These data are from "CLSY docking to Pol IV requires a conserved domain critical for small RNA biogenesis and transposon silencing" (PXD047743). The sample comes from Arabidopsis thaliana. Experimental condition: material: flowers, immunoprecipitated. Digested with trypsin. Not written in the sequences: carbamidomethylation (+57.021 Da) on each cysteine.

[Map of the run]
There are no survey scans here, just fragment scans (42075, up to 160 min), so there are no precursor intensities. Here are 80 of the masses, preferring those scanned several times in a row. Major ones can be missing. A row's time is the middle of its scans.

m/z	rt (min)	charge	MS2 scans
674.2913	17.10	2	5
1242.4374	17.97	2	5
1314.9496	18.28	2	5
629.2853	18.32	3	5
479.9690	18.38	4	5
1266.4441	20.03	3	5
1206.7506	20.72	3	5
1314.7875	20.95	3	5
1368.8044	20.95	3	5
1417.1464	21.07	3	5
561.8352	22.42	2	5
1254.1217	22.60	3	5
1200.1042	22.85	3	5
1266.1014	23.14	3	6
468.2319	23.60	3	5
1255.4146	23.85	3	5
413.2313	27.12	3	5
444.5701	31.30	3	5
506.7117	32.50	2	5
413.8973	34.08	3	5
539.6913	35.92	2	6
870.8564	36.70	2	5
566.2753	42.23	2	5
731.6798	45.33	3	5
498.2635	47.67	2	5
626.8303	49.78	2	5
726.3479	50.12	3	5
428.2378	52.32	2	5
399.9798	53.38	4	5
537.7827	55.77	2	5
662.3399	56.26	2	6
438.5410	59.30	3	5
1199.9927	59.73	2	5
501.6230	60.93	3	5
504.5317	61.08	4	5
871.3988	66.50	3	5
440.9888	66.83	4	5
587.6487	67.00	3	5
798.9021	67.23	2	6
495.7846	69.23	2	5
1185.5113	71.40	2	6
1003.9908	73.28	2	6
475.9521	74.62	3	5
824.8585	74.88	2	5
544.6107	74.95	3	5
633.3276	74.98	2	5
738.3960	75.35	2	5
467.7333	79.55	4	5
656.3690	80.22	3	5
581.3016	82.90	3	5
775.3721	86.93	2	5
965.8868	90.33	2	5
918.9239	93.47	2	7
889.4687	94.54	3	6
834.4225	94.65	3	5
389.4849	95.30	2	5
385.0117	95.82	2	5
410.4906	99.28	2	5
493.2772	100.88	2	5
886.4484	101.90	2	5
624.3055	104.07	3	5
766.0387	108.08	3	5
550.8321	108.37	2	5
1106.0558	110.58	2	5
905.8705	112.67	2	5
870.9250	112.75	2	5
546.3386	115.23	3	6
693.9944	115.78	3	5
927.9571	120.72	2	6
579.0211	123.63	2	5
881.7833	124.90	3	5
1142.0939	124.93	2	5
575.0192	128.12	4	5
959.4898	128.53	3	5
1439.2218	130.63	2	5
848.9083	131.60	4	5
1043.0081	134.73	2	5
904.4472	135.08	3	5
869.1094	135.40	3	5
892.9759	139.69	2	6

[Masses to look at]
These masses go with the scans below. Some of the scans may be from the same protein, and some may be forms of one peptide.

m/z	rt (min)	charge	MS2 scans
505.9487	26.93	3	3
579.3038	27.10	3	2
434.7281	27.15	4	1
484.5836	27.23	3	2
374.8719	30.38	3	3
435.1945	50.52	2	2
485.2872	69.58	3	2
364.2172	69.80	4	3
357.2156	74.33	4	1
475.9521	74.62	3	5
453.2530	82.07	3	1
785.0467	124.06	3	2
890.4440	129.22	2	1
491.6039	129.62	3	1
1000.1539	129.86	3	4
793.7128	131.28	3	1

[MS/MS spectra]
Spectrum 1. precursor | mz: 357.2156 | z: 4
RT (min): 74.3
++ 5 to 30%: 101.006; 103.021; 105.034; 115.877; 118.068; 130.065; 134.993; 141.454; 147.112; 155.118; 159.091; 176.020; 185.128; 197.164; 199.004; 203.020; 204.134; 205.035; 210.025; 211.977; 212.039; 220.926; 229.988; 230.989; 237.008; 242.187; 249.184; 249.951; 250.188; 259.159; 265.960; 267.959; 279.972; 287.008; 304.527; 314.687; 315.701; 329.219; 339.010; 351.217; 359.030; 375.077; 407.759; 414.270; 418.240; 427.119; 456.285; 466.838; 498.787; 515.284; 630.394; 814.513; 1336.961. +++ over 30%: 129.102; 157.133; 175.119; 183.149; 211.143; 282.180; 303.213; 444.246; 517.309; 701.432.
Peak assignments:
  175.119 y1+ +R
  303.213 y2+ +K
  418.240 y3+ +D
  517.309 y4+ +V
  259.159 y4++
  630.394 y5+ +I
  315.701 y5++
  701.432 y6+ +A
  351.217 y6++
  814.513 y7+ +L
  407.759 y7++
  456.285 y8++ +P
  304.527 y8+++
  242.187 b2+ +KL
  329.219 b3+ +S
  444.246 b4+ +D
  515.284 b5+ +A
  157.133 int. LA-CO
  183.149 int. PL-CO
  185.128 int. LA
  211.143 int. PL
  282.180 int. APL
First choice: KLSDAPLAIVDKR - 99%
From: Ribose-phosphate pyrophosphokinase 5, chloroplastic (PRS5, O64888) (or a close relative)

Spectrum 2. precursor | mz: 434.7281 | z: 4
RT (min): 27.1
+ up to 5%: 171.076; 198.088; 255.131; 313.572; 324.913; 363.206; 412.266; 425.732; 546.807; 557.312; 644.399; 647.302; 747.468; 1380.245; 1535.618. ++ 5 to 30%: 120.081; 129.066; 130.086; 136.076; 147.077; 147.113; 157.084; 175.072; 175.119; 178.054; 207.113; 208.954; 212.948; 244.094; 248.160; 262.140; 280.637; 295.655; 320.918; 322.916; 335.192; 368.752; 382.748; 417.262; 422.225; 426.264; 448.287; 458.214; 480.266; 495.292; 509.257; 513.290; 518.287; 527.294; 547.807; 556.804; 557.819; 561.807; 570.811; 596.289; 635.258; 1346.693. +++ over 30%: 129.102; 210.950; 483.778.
Peak assignments:
  147.113 y1+ +K
  248.160 y2+ +T
  335.192 y3+ +S
  422.225 y4+ +S
  509.257 y5+ +S
  255.131 y5++
  596.289 y6+ +S
  382.748 b6++
  426.264 b7++ +S
  483.778 b8++ +D
  527.294 b9++ +S
  570.811 b10++ +S
  129.102 y1-H2O+
  130.086 y1-NH3+
  747.468 b6-NH3+
  417.262 b7-H2O++
  518.287 b9-H2O++
  561.807 b10-H2O++
  147.077 int. SS-CO
  175.072 int. SS
First choice: QRRPLISDSSSSSSTK - 99%
From: Alpha-1,2-mannosyltransferase ALG9 (ALG9, Q9FZ49)

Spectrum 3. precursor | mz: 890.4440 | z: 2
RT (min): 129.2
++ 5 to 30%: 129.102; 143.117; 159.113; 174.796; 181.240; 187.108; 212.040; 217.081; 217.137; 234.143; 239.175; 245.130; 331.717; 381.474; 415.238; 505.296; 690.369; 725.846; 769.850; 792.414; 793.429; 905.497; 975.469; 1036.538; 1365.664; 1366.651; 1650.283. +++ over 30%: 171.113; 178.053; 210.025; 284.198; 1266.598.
Peak assignments:
  234.143 y2+ +SK
  505.296 y5+ +GTI
  792.414 y8+ +DTA
  905.497 y9+ +I
  1036.538 y10+ +M
  1266.598 y12+ +DD
  1365.664 y13+ +V
  171.113 b2+ +VA
  284.198 b3+ +I
  415.238 b4+ +M
  129.102 y1-H2O+
  143.117 a2+
  217.081 int. DT
  217.137 int. IM-CO
  245.130 int. IM
First choice: VAIMVDDMIDTAGTISK - 99%
From: Ribose-phosphate pyrophosphokinase 5, chloroplastic (PRS5, O64888)

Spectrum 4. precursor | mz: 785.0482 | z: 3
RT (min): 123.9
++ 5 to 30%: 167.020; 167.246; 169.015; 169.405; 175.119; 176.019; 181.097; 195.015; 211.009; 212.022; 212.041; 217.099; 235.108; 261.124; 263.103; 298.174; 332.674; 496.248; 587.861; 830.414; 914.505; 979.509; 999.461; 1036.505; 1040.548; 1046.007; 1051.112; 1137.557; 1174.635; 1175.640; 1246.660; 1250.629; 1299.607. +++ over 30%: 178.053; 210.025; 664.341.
Peak assignments:
  175.119 y1+ +R
  496.248 y4+ +SFS
  664.341 y6+ +PA
  332.674 y6++
  1036.505 y10+
  1137.557 y11+ +T
  1250.629 y12+ +L
  1046.007 y21++
  263.103 b2+ +FD
  1299.607 b13-H2O+
  235.108 a2+
  298.174 int. TVP
First choice: FDGGNSAGFHLLTGDTVPASFSR - 90%
From: Ribose-phosphate pyrophosphokinase 5, chloroplastic (PRS5, O64888)

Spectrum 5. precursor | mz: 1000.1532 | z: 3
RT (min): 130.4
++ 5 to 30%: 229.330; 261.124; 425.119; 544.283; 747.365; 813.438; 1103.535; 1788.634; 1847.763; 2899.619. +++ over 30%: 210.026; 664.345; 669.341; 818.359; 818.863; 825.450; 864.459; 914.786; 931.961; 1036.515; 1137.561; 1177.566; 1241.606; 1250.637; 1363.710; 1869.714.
Compared with scan 4, this peptide measures about 645.32 Da heavier. Shared peaks include that scan's y6+, y10+, y11+ and y12+.
Peak assignments:
  664.345 y6+
  864.459 y8+ +TV
  1036.515 y10+ +GD
  1137.561 y11+ +T
  1250.637 y12+ +L
  1363.710 y13+ +L
  931.961 y18++
  1103.535 y22++
  818.359 b16++
  261.124 int. PY
  818.863 b16++ isotope
First choice: AADPYKFDGGNSAGFHLLTGDTVPASFSR - 90%
From: Ribose-phosphate pyrophosphokinase 5, chloroplastic (PRS5, O64888)

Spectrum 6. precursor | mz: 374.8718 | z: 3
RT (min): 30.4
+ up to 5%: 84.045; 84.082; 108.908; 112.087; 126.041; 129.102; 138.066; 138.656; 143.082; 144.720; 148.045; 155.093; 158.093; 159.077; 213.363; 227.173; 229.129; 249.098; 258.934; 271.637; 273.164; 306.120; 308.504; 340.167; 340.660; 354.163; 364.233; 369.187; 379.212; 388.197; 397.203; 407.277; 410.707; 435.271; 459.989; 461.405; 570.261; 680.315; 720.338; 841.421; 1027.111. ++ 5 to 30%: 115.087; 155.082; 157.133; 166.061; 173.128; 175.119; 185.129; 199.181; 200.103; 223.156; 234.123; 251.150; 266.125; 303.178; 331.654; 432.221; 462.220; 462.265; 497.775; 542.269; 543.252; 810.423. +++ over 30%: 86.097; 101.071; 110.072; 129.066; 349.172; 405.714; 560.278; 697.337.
Peak assignments:
  175.119 y1+ +R
  303.178 y3+ +GA
  432.221 y4+ +E
  560.278 y5+ +Q
  697.337 y6+ +H
  349.172 y6++
  810.423 y7+ +L
  405.714 y7++
  308.504 y8+++ +L
  497.775 y9++ +A
  129.066 b2+ +GA
  200.103 b3+ +A
  158.093 y1-NH3+
  229.129 y2-NH3+
  542.269 y5-H2O+
  543.252 y5-NH3+
  271.637 y5-H2O++
  680.315 y6-NH3+
  340.167 y6-H2O++
  340.660 y6-NH3++
  397.203 y7-NH3++
  273.164 b6-H2O++
  101.071 a2+
  115.087 int. AA-CO
  143.082 int. AA
  157.133 int. AL-CO
  185.129 int. AL
  223.156 int. LH-CO
  251.150 int. LH
  266.125 int. HQ
  364.233 int. LLH
  379.212 int. LHQ
  435.271 int. ALLH
  84.045 E-H2O immonium
  86.097 L/I immonium
  110.072 H immonium
  112.087 R-NH3 immonium
First choice: GAALLHQEGAR - 99%
From: Ribose-phosphate pyrophosphokinase 5, chloroplastic (PRS5, O64888) (or a close relative)

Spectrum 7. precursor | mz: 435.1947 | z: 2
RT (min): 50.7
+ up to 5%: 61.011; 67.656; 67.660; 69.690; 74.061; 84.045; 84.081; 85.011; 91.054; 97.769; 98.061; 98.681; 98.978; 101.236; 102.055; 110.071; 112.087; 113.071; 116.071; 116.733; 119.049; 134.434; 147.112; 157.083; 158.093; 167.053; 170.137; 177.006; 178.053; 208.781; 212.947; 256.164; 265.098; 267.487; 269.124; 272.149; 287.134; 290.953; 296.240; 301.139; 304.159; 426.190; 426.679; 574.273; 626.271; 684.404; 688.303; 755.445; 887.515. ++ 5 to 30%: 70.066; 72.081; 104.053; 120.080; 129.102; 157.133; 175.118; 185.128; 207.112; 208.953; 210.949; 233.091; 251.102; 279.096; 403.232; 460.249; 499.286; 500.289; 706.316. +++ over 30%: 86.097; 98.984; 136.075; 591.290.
Peak assignments:
  175.118 y1+ +R
  304.159 y2+ +E
  403.232 y3+ +V
  460.249 y4+ +G
  591.290 y5+ +M
  706.316 y6+ +D
  279.096 b2+ +YD
  158.093 y1-NH3+
  287.134 y2-NH3+
  688.303 y6-H2O+
  251.102 a2+
  426.190 parent-H2O++
  426.679 parent-NH3++
  72.081 V immonium
  84.045 E-H2O immonium
  102.055 E immonium
  104.053 M immonium
  112.087 R-NH3 immonium
  136.075 Y immonium
First choice: YDMGVER - 99%
From: NADH dehydrogenase [ubiquinone] 1 alpha subcomplex subunit 2 (At5g47890, Q9FIJ2)

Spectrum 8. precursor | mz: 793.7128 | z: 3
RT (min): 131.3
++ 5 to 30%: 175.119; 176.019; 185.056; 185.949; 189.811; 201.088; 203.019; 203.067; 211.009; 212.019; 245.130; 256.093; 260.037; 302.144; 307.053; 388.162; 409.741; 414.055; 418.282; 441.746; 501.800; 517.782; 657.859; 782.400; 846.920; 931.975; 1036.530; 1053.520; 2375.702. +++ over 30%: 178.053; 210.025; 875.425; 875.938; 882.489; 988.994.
Peak assignments:
  175.119 y1+ +R
  782.400 y13++
  846.920 y14++ +E
  875.425 y15++ +G
  931.975 y16++ +L
  988.994 y17++ +N
  1053.520 y18++ +E
  203.067 b2+ +DS
  185.056 b2-H2O+
  256.093 b3-H2O+
First choice: DSAENLGELLMGDRIENSPYR - 90%
From: Transmembrane 9 superfamily member 11 (TMN11, Q9FYQ8)

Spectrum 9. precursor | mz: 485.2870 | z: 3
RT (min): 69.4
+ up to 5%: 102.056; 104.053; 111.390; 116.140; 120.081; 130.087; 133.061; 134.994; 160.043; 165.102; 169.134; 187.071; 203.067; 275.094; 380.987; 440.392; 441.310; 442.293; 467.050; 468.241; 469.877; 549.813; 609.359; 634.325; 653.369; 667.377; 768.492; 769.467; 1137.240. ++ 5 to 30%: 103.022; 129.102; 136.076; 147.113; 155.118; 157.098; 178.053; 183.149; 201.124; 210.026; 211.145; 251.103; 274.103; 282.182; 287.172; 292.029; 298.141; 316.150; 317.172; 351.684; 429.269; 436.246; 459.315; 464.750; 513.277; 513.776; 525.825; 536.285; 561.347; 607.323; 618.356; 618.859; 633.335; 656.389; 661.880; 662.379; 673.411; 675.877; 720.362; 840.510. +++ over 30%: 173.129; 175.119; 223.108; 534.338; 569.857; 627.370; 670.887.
Peak assignments:
  175.119 y1+ +R
  459.315 y3+ +KR
  673.411 y5+ +VD
  429.269 y7++ +AI
  534.338 y9++ +PL
  569.857 y10++ +A
  627.370 y11++ +D
  670.887 y12++ +S
  201.124 b2+ +LS
  316.150 b3+ +D
  442.293 y3-NH3+
  656.389 y5-NH3+
  769.467 y6-NH3+
  840.510 y7-NH3+
  525.825 y9-NH3++
  561.347 y10-NH3++
  618.859 y11-NH3++
  661.880 y12-H2O++
  662.379 y12-NH3++
  298.141 b3-H2O+
  173.129 a2+
  183.149 int. PL-CO
  187.071 int. DA
  203.067 int. SD
  211.145 int. PL
  274.103 int. SDA
  282.182 int. APL
  609.359 int. PLAIVD
First choice: LSDAPLAIVDKRR - 99%
From: Ribose-phosphate pyrophosphokinase 5, chloroplastic (PRS5, O64888) (or a close relative)

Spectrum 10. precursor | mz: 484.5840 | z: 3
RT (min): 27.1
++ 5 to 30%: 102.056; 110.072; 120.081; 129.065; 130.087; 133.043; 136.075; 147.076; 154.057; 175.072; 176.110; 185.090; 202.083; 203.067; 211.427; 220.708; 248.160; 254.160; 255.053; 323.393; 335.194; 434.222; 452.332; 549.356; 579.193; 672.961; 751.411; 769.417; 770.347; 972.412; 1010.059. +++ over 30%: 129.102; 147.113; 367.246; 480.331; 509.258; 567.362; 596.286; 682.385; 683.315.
Relative to scan 2, this peptide measures about 284.15 Da lighter. The peaks in common include that scan's y1+, y2+, y3+, y5+ and y6+.
Peak assignments:
  147.113 y1+ +K
  248.160 y2+ +T
  335.194 y3+ +S
  509.258 y5+ +SS
  596.286 y6+ +S
  683.315 y7+ +S
  770.347 y8+ +S
  972.412 y10+ +SD
  254.160 b2+ +RP
  367.246 b3+ +L
  480.331 b4+ +I
  567.362 b5+ +S
  682.385 b6+ +D
  769.417 b7+ +S
  129.102 y1-H2O+
  130.087 y1-NH3+
  549.356 b5-H2O+
  751.411 b7-H2O+
  452.332 a4+
  147.076 int. SS-CO
  175.072 int. SS
  203.067 int. SD
First choice: RPLISDSSSSSSTK - 99%
From: Alpha-1,2-mannosyltransferase ALG9 (ALG9, Q9FZ49)

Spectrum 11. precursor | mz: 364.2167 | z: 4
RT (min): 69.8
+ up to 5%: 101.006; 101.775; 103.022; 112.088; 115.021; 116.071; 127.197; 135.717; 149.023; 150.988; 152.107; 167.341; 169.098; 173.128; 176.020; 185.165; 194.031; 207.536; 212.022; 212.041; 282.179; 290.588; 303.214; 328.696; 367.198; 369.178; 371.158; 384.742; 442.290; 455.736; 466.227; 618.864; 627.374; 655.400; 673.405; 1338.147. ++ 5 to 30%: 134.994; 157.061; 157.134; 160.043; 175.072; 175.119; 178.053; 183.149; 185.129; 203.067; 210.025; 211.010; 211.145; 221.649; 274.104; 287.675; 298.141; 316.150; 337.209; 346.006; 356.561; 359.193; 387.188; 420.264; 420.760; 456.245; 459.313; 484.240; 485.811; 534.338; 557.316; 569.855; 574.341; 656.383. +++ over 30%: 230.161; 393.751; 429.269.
The same neutral mass as scan 9, at another charge and at about the same time. The peaks in common include that scan's b3+, y1+, y3+, y5+, y7++, y9++, y10++ and y11++.
Peak assignments:
  175.119 y1+ +R
  459.313 y3+ +KR
  230.161 y3++
  574.341 y4+ +D
  287.675 y4++
  673.405 y5+ +V
  337.209 y5++
  393.751 y6++ +I
  429.269 y7++ +A
  485.811 y8++ +L
  534.338 y9++ +P
  356.561 y9+++
  569.855 y10++ +A
  627.374 y11++ +D
  316.150 b3+ +LSD
  387.188 b4+ +A
  484.240 b5+ +P
  442.290 y3-NH3+
  221.649 y3-NH3++
  557.316 y4-NH3+
  655.400 y5-H2O+
  656.383 y5-NH3+
  328.696 y5-NH3++
  384.742 y6-H2O++
  420.264 y7-H2O++
  420.760 y7-NH3++
  298.141 b3-H2O+
  369.178 b4-H2O+
  466.227 b5-H2O+
  173.128 a2+
  359.193 a4+
  456.245 a5+
  157.134 int. LA-CO
  169.098 int. AP
  175.072 int. SD-CO
  183.149 int. PL-CO
  185.129 int. LA
  203.067 int. SD
  211.145 int. PL
  274.104 int. SDA
  282.179 int. APL
  371.158 int. SDAP
  112.088 R-NH3 immonium
First choice: LSDAPLAIVDKRR - 99%
From: Ribose-phosphate pyrophosphokinase 5, chloroplastic (PRS5, O64888) (or a close relative)

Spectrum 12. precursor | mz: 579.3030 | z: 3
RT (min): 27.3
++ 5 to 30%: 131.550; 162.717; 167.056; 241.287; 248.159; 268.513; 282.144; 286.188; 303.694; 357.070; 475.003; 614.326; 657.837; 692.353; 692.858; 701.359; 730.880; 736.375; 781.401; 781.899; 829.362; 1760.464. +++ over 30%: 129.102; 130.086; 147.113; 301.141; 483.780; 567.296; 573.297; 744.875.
Same neutral mass as scan 2, at another charge and at about the same time. Shared peaks include that scan's b8++, y1+ and y2+.
Peak assignments:
  147.113 y1+ +K
  248.159 y2+ +T
  483.780 b8++
  614.326 b11++ +SSS
  657.837 b12++ +S
  701.359 b13++ +S
  744.875 b14++ +S
  129.102 y1-H2O+
  130.086 y1-NH3+
  692.353 b13-H2O++
  573.297 parent-H2O+++
  692.858 b13-H2O++ isotope
First choice: QRRPLISDSSSSSSTK - 90%
From: Alpha-1,2-mannosyltransferase ALG9 (ALG9, Q9FZ49)

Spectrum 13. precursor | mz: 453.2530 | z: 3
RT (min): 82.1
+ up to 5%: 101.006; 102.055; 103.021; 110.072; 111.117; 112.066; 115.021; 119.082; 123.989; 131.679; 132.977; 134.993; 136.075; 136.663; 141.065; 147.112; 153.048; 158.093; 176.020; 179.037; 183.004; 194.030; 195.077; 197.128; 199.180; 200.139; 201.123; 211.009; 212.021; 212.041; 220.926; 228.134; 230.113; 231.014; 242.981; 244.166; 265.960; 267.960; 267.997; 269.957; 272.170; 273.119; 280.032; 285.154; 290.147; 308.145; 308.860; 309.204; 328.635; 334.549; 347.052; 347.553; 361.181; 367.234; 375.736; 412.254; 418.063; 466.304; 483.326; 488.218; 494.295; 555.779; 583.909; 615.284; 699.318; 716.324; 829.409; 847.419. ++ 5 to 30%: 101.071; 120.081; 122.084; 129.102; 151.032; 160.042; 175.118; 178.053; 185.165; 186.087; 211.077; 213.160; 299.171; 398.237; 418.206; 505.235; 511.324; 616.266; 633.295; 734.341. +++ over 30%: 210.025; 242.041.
Peak assignments:
  175.118 y1+ +R
  290.147 y2+ +D
  361.181 y3+ +A
  418.206 y4+ +G
  505.235 y5+ +S
  633.295 y6+ +Q
  734.341 y7+ +T
  847.419 y8+ +I
  213.160 b2+ +LV
  398.237 b4+ +AN
  511.324 b5+ +L
  158.093 y1-NH3+
  273.119 y2-NH3+
  615.284 y6-H2O+
  616.266 y6-NH3+
  308.145 y6-H2O++
  716.324 y7-H2O+
  829.409 y8-H2O+
  494.295 b5-NH3+
  185.165 a2+
  483.326 a5+
  285.154 int. VAN
  299.171 int. ANL
  412.254 int. ANLI
  101.071 Q immonium
First choice: LVANLITQSGADR - 99%
From: Ribose-phosphate pyrophosphokinase 5, chloroplastic (PRS5, O64888)

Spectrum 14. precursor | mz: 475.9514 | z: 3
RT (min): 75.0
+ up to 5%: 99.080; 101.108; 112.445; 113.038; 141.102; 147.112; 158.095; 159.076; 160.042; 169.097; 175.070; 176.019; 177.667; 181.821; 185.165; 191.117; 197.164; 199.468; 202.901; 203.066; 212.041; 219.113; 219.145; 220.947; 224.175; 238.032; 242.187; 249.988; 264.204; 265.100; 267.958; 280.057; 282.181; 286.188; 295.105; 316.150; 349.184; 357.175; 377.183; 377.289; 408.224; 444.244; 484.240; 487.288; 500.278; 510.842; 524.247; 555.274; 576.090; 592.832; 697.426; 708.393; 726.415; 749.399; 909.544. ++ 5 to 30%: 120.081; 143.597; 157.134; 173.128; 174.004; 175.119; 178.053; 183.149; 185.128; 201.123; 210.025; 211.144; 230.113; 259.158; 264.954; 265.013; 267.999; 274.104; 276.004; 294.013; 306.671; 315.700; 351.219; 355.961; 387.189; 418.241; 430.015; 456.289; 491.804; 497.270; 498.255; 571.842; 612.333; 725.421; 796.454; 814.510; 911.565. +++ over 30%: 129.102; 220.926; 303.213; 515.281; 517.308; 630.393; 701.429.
The same neutral mass as scan 1, at another charge. Recurring here: that scan's y4+, y4++, y5+, y5++, y6+, y6++, y7+ and y8++.
Peak assignments:
  175.119 y1+ +R
  303.213 y2+ +K
  418.241 y3+ +D
  517.308 y4+ +V
  259.158 y4++
  630.393 y5+ +I
  315.700 y5++
  701.429 y6+ +A
  351.219 y6++
  814.510 y7+ +L
  911.565 y8+ +P
  456.289 y8++
  491.804 y9++ +A
  592.832 y11++ +SD
  242.187 b2+ +KL
  444.244 b4+ +SD
  515.281 b5+ +A
  612.333 b6+ +P
  306.671 b6++
  725.421 b7+ +L
  796.454 b8+ +A
  909.544 b9+ +I
  158.095 y1-NH3+
  286.188 y2-NH3+
  143.597 y2-NH3++
  500.278 y4-NH3+
  224.175 b2-H2O+
  497.270 b5-H2O+
  498.255 b5-NH3+
  708.393 b7-NH3+
  101.108 a1+
  487.288 a5+
  697.426 a7+
  141.102 int. AP-CO
  157.134 int. LA-CO
  169.097 int. AP
  173.128 int. LS-CO
  175.070 int. SD-CO
  183.149 int. PL-CO
  185.128 int. LA
  201.123 int. LS
  203.066 int. SD
  211.144 int. PL
  274.104 int. SDA
  282.181 int. APL
  316.150 int. LSD
  387.189 int. LSDA
First choice: KLSDAPLAIVDKR - 99%
From: Ribose-phosphate pyrophosphokinase 5, chloroplastic (PRS5, O64888) (or a close relative)

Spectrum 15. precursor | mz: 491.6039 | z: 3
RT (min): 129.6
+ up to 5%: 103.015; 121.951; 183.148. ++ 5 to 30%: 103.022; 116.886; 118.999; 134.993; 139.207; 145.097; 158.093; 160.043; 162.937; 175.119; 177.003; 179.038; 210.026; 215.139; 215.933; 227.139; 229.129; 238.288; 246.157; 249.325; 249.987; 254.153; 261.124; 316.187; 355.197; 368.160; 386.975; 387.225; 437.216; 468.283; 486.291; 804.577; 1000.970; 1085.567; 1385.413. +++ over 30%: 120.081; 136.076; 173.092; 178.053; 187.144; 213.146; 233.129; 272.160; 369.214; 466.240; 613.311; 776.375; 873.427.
Peak assignments:
  175.119 y1+ +R
  246.157 y2+ +A
  466.240 y4+ +GY
  613.311 y5+ +F
  776.375 y6+ +Y
  873.427 y7+ +P
  437.216 y7++
  1085.567 y9+ +VI
  215.139 b2+ +TI
  316.187 b3+ +T
  387.225 b4+ +A
  486.291 b5+ +V
  158.093 y1-NH3+
  229.129 y2-NH3+
  369.214 b4-H2O+
  468.283 b5-H2O+
  187.144 a2+
  145.097 int. TA-CO
  173.092 int. TA
  233.129 int. PY-CO
  254.153 int. TAV-H2O
  261.124 int. PY
  272.160 int. TAV
  368.160 int. YFG
  120.081 F immonium
  136.076 Y immonium
First choice: TITAVIPYFGYAR picked at isotope +1 - 99%
From: Ribose-phosphate pyrophosphokinase 5, chloroplastic (PRS5, O64888)

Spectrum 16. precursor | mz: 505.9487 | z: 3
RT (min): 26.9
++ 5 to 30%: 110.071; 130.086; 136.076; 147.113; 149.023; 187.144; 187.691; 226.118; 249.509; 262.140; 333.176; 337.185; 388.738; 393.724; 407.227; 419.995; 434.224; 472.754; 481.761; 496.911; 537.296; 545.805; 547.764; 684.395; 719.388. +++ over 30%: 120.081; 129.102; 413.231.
Peak assignments:
  147.113 y1+ +K
  407.227 y3+ +YP
  413.231 y7++
  129.102 y1-H2O+
  130.086 y1-NH3+
  120.081 F immonium
  136.076 Y immonium
First choice: KTRYAAALFSYPK - 55%
From: 2-oxoglutarate-dependent dioxygenase AOP3 (AOP3, Q945B4), if the peptide is right

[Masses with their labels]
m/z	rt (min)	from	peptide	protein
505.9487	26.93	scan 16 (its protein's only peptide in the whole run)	KTRYAAALFSYPK (uncertain)	AOP3, if the peptide is right (rests on one peptide)
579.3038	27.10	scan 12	QRRPLISDSSSSSSTK	ALG9
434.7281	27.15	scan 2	QRRPLISDSSSSSSTK	ALG9
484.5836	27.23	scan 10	RPLISDSSSSSSTK	ALG9
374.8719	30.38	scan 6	GAALLHQEGAR	PRS5 (or a close relative)
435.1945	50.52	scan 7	YDMGVER	At5g47890
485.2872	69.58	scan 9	LSDAPLAIVDKRR	PRS5 (or a close relative)
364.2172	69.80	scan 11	LSDAPLAIVDKRR	PRS5 (or a close relative)
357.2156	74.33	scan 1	KLSDAPLAIVDKR	PRS5 (or a close relative)
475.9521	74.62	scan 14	KLSDAPLAIVDKR	PRS5 (or a close relative)
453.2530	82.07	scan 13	LVANLITQSGADR	PRS5
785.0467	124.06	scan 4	FDGGNSAGFHLLTGDTVPASFSR	PRS5
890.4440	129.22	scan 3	VAIMVDDMIDTAGTISK	PRS5
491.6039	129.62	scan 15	TITAVIPYFGYAR picked at isotope +1	PRS5
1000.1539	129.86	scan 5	AADPYKFDGGNSAGFHLLTGDTVPASFSR	PRS5
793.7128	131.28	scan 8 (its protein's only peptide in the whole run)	DSAENLGELLMGDRIENSPYR	TMN11 (rests on one peptide)

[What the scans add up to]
- Scans 1, 3, 4, 5, 6, 9, 11, 13, 14 and 15: 8 peptides of Ribose-phosphate pyrophosphokinase 5, chloroplastic (PRS5, O64888). These scans cover residues 36-64, 158-170, 185-197, 258-271 and 290-317 of its 394 residues. 3 of the peptides could also come from a close relative.
- Scans 2, 10 and 12: 2 peptides of Alpha-1,2-mannosyltransferase ALG9 (ALG9, Q9FZ49). These scans cover residues 8-23 of its 570 residues.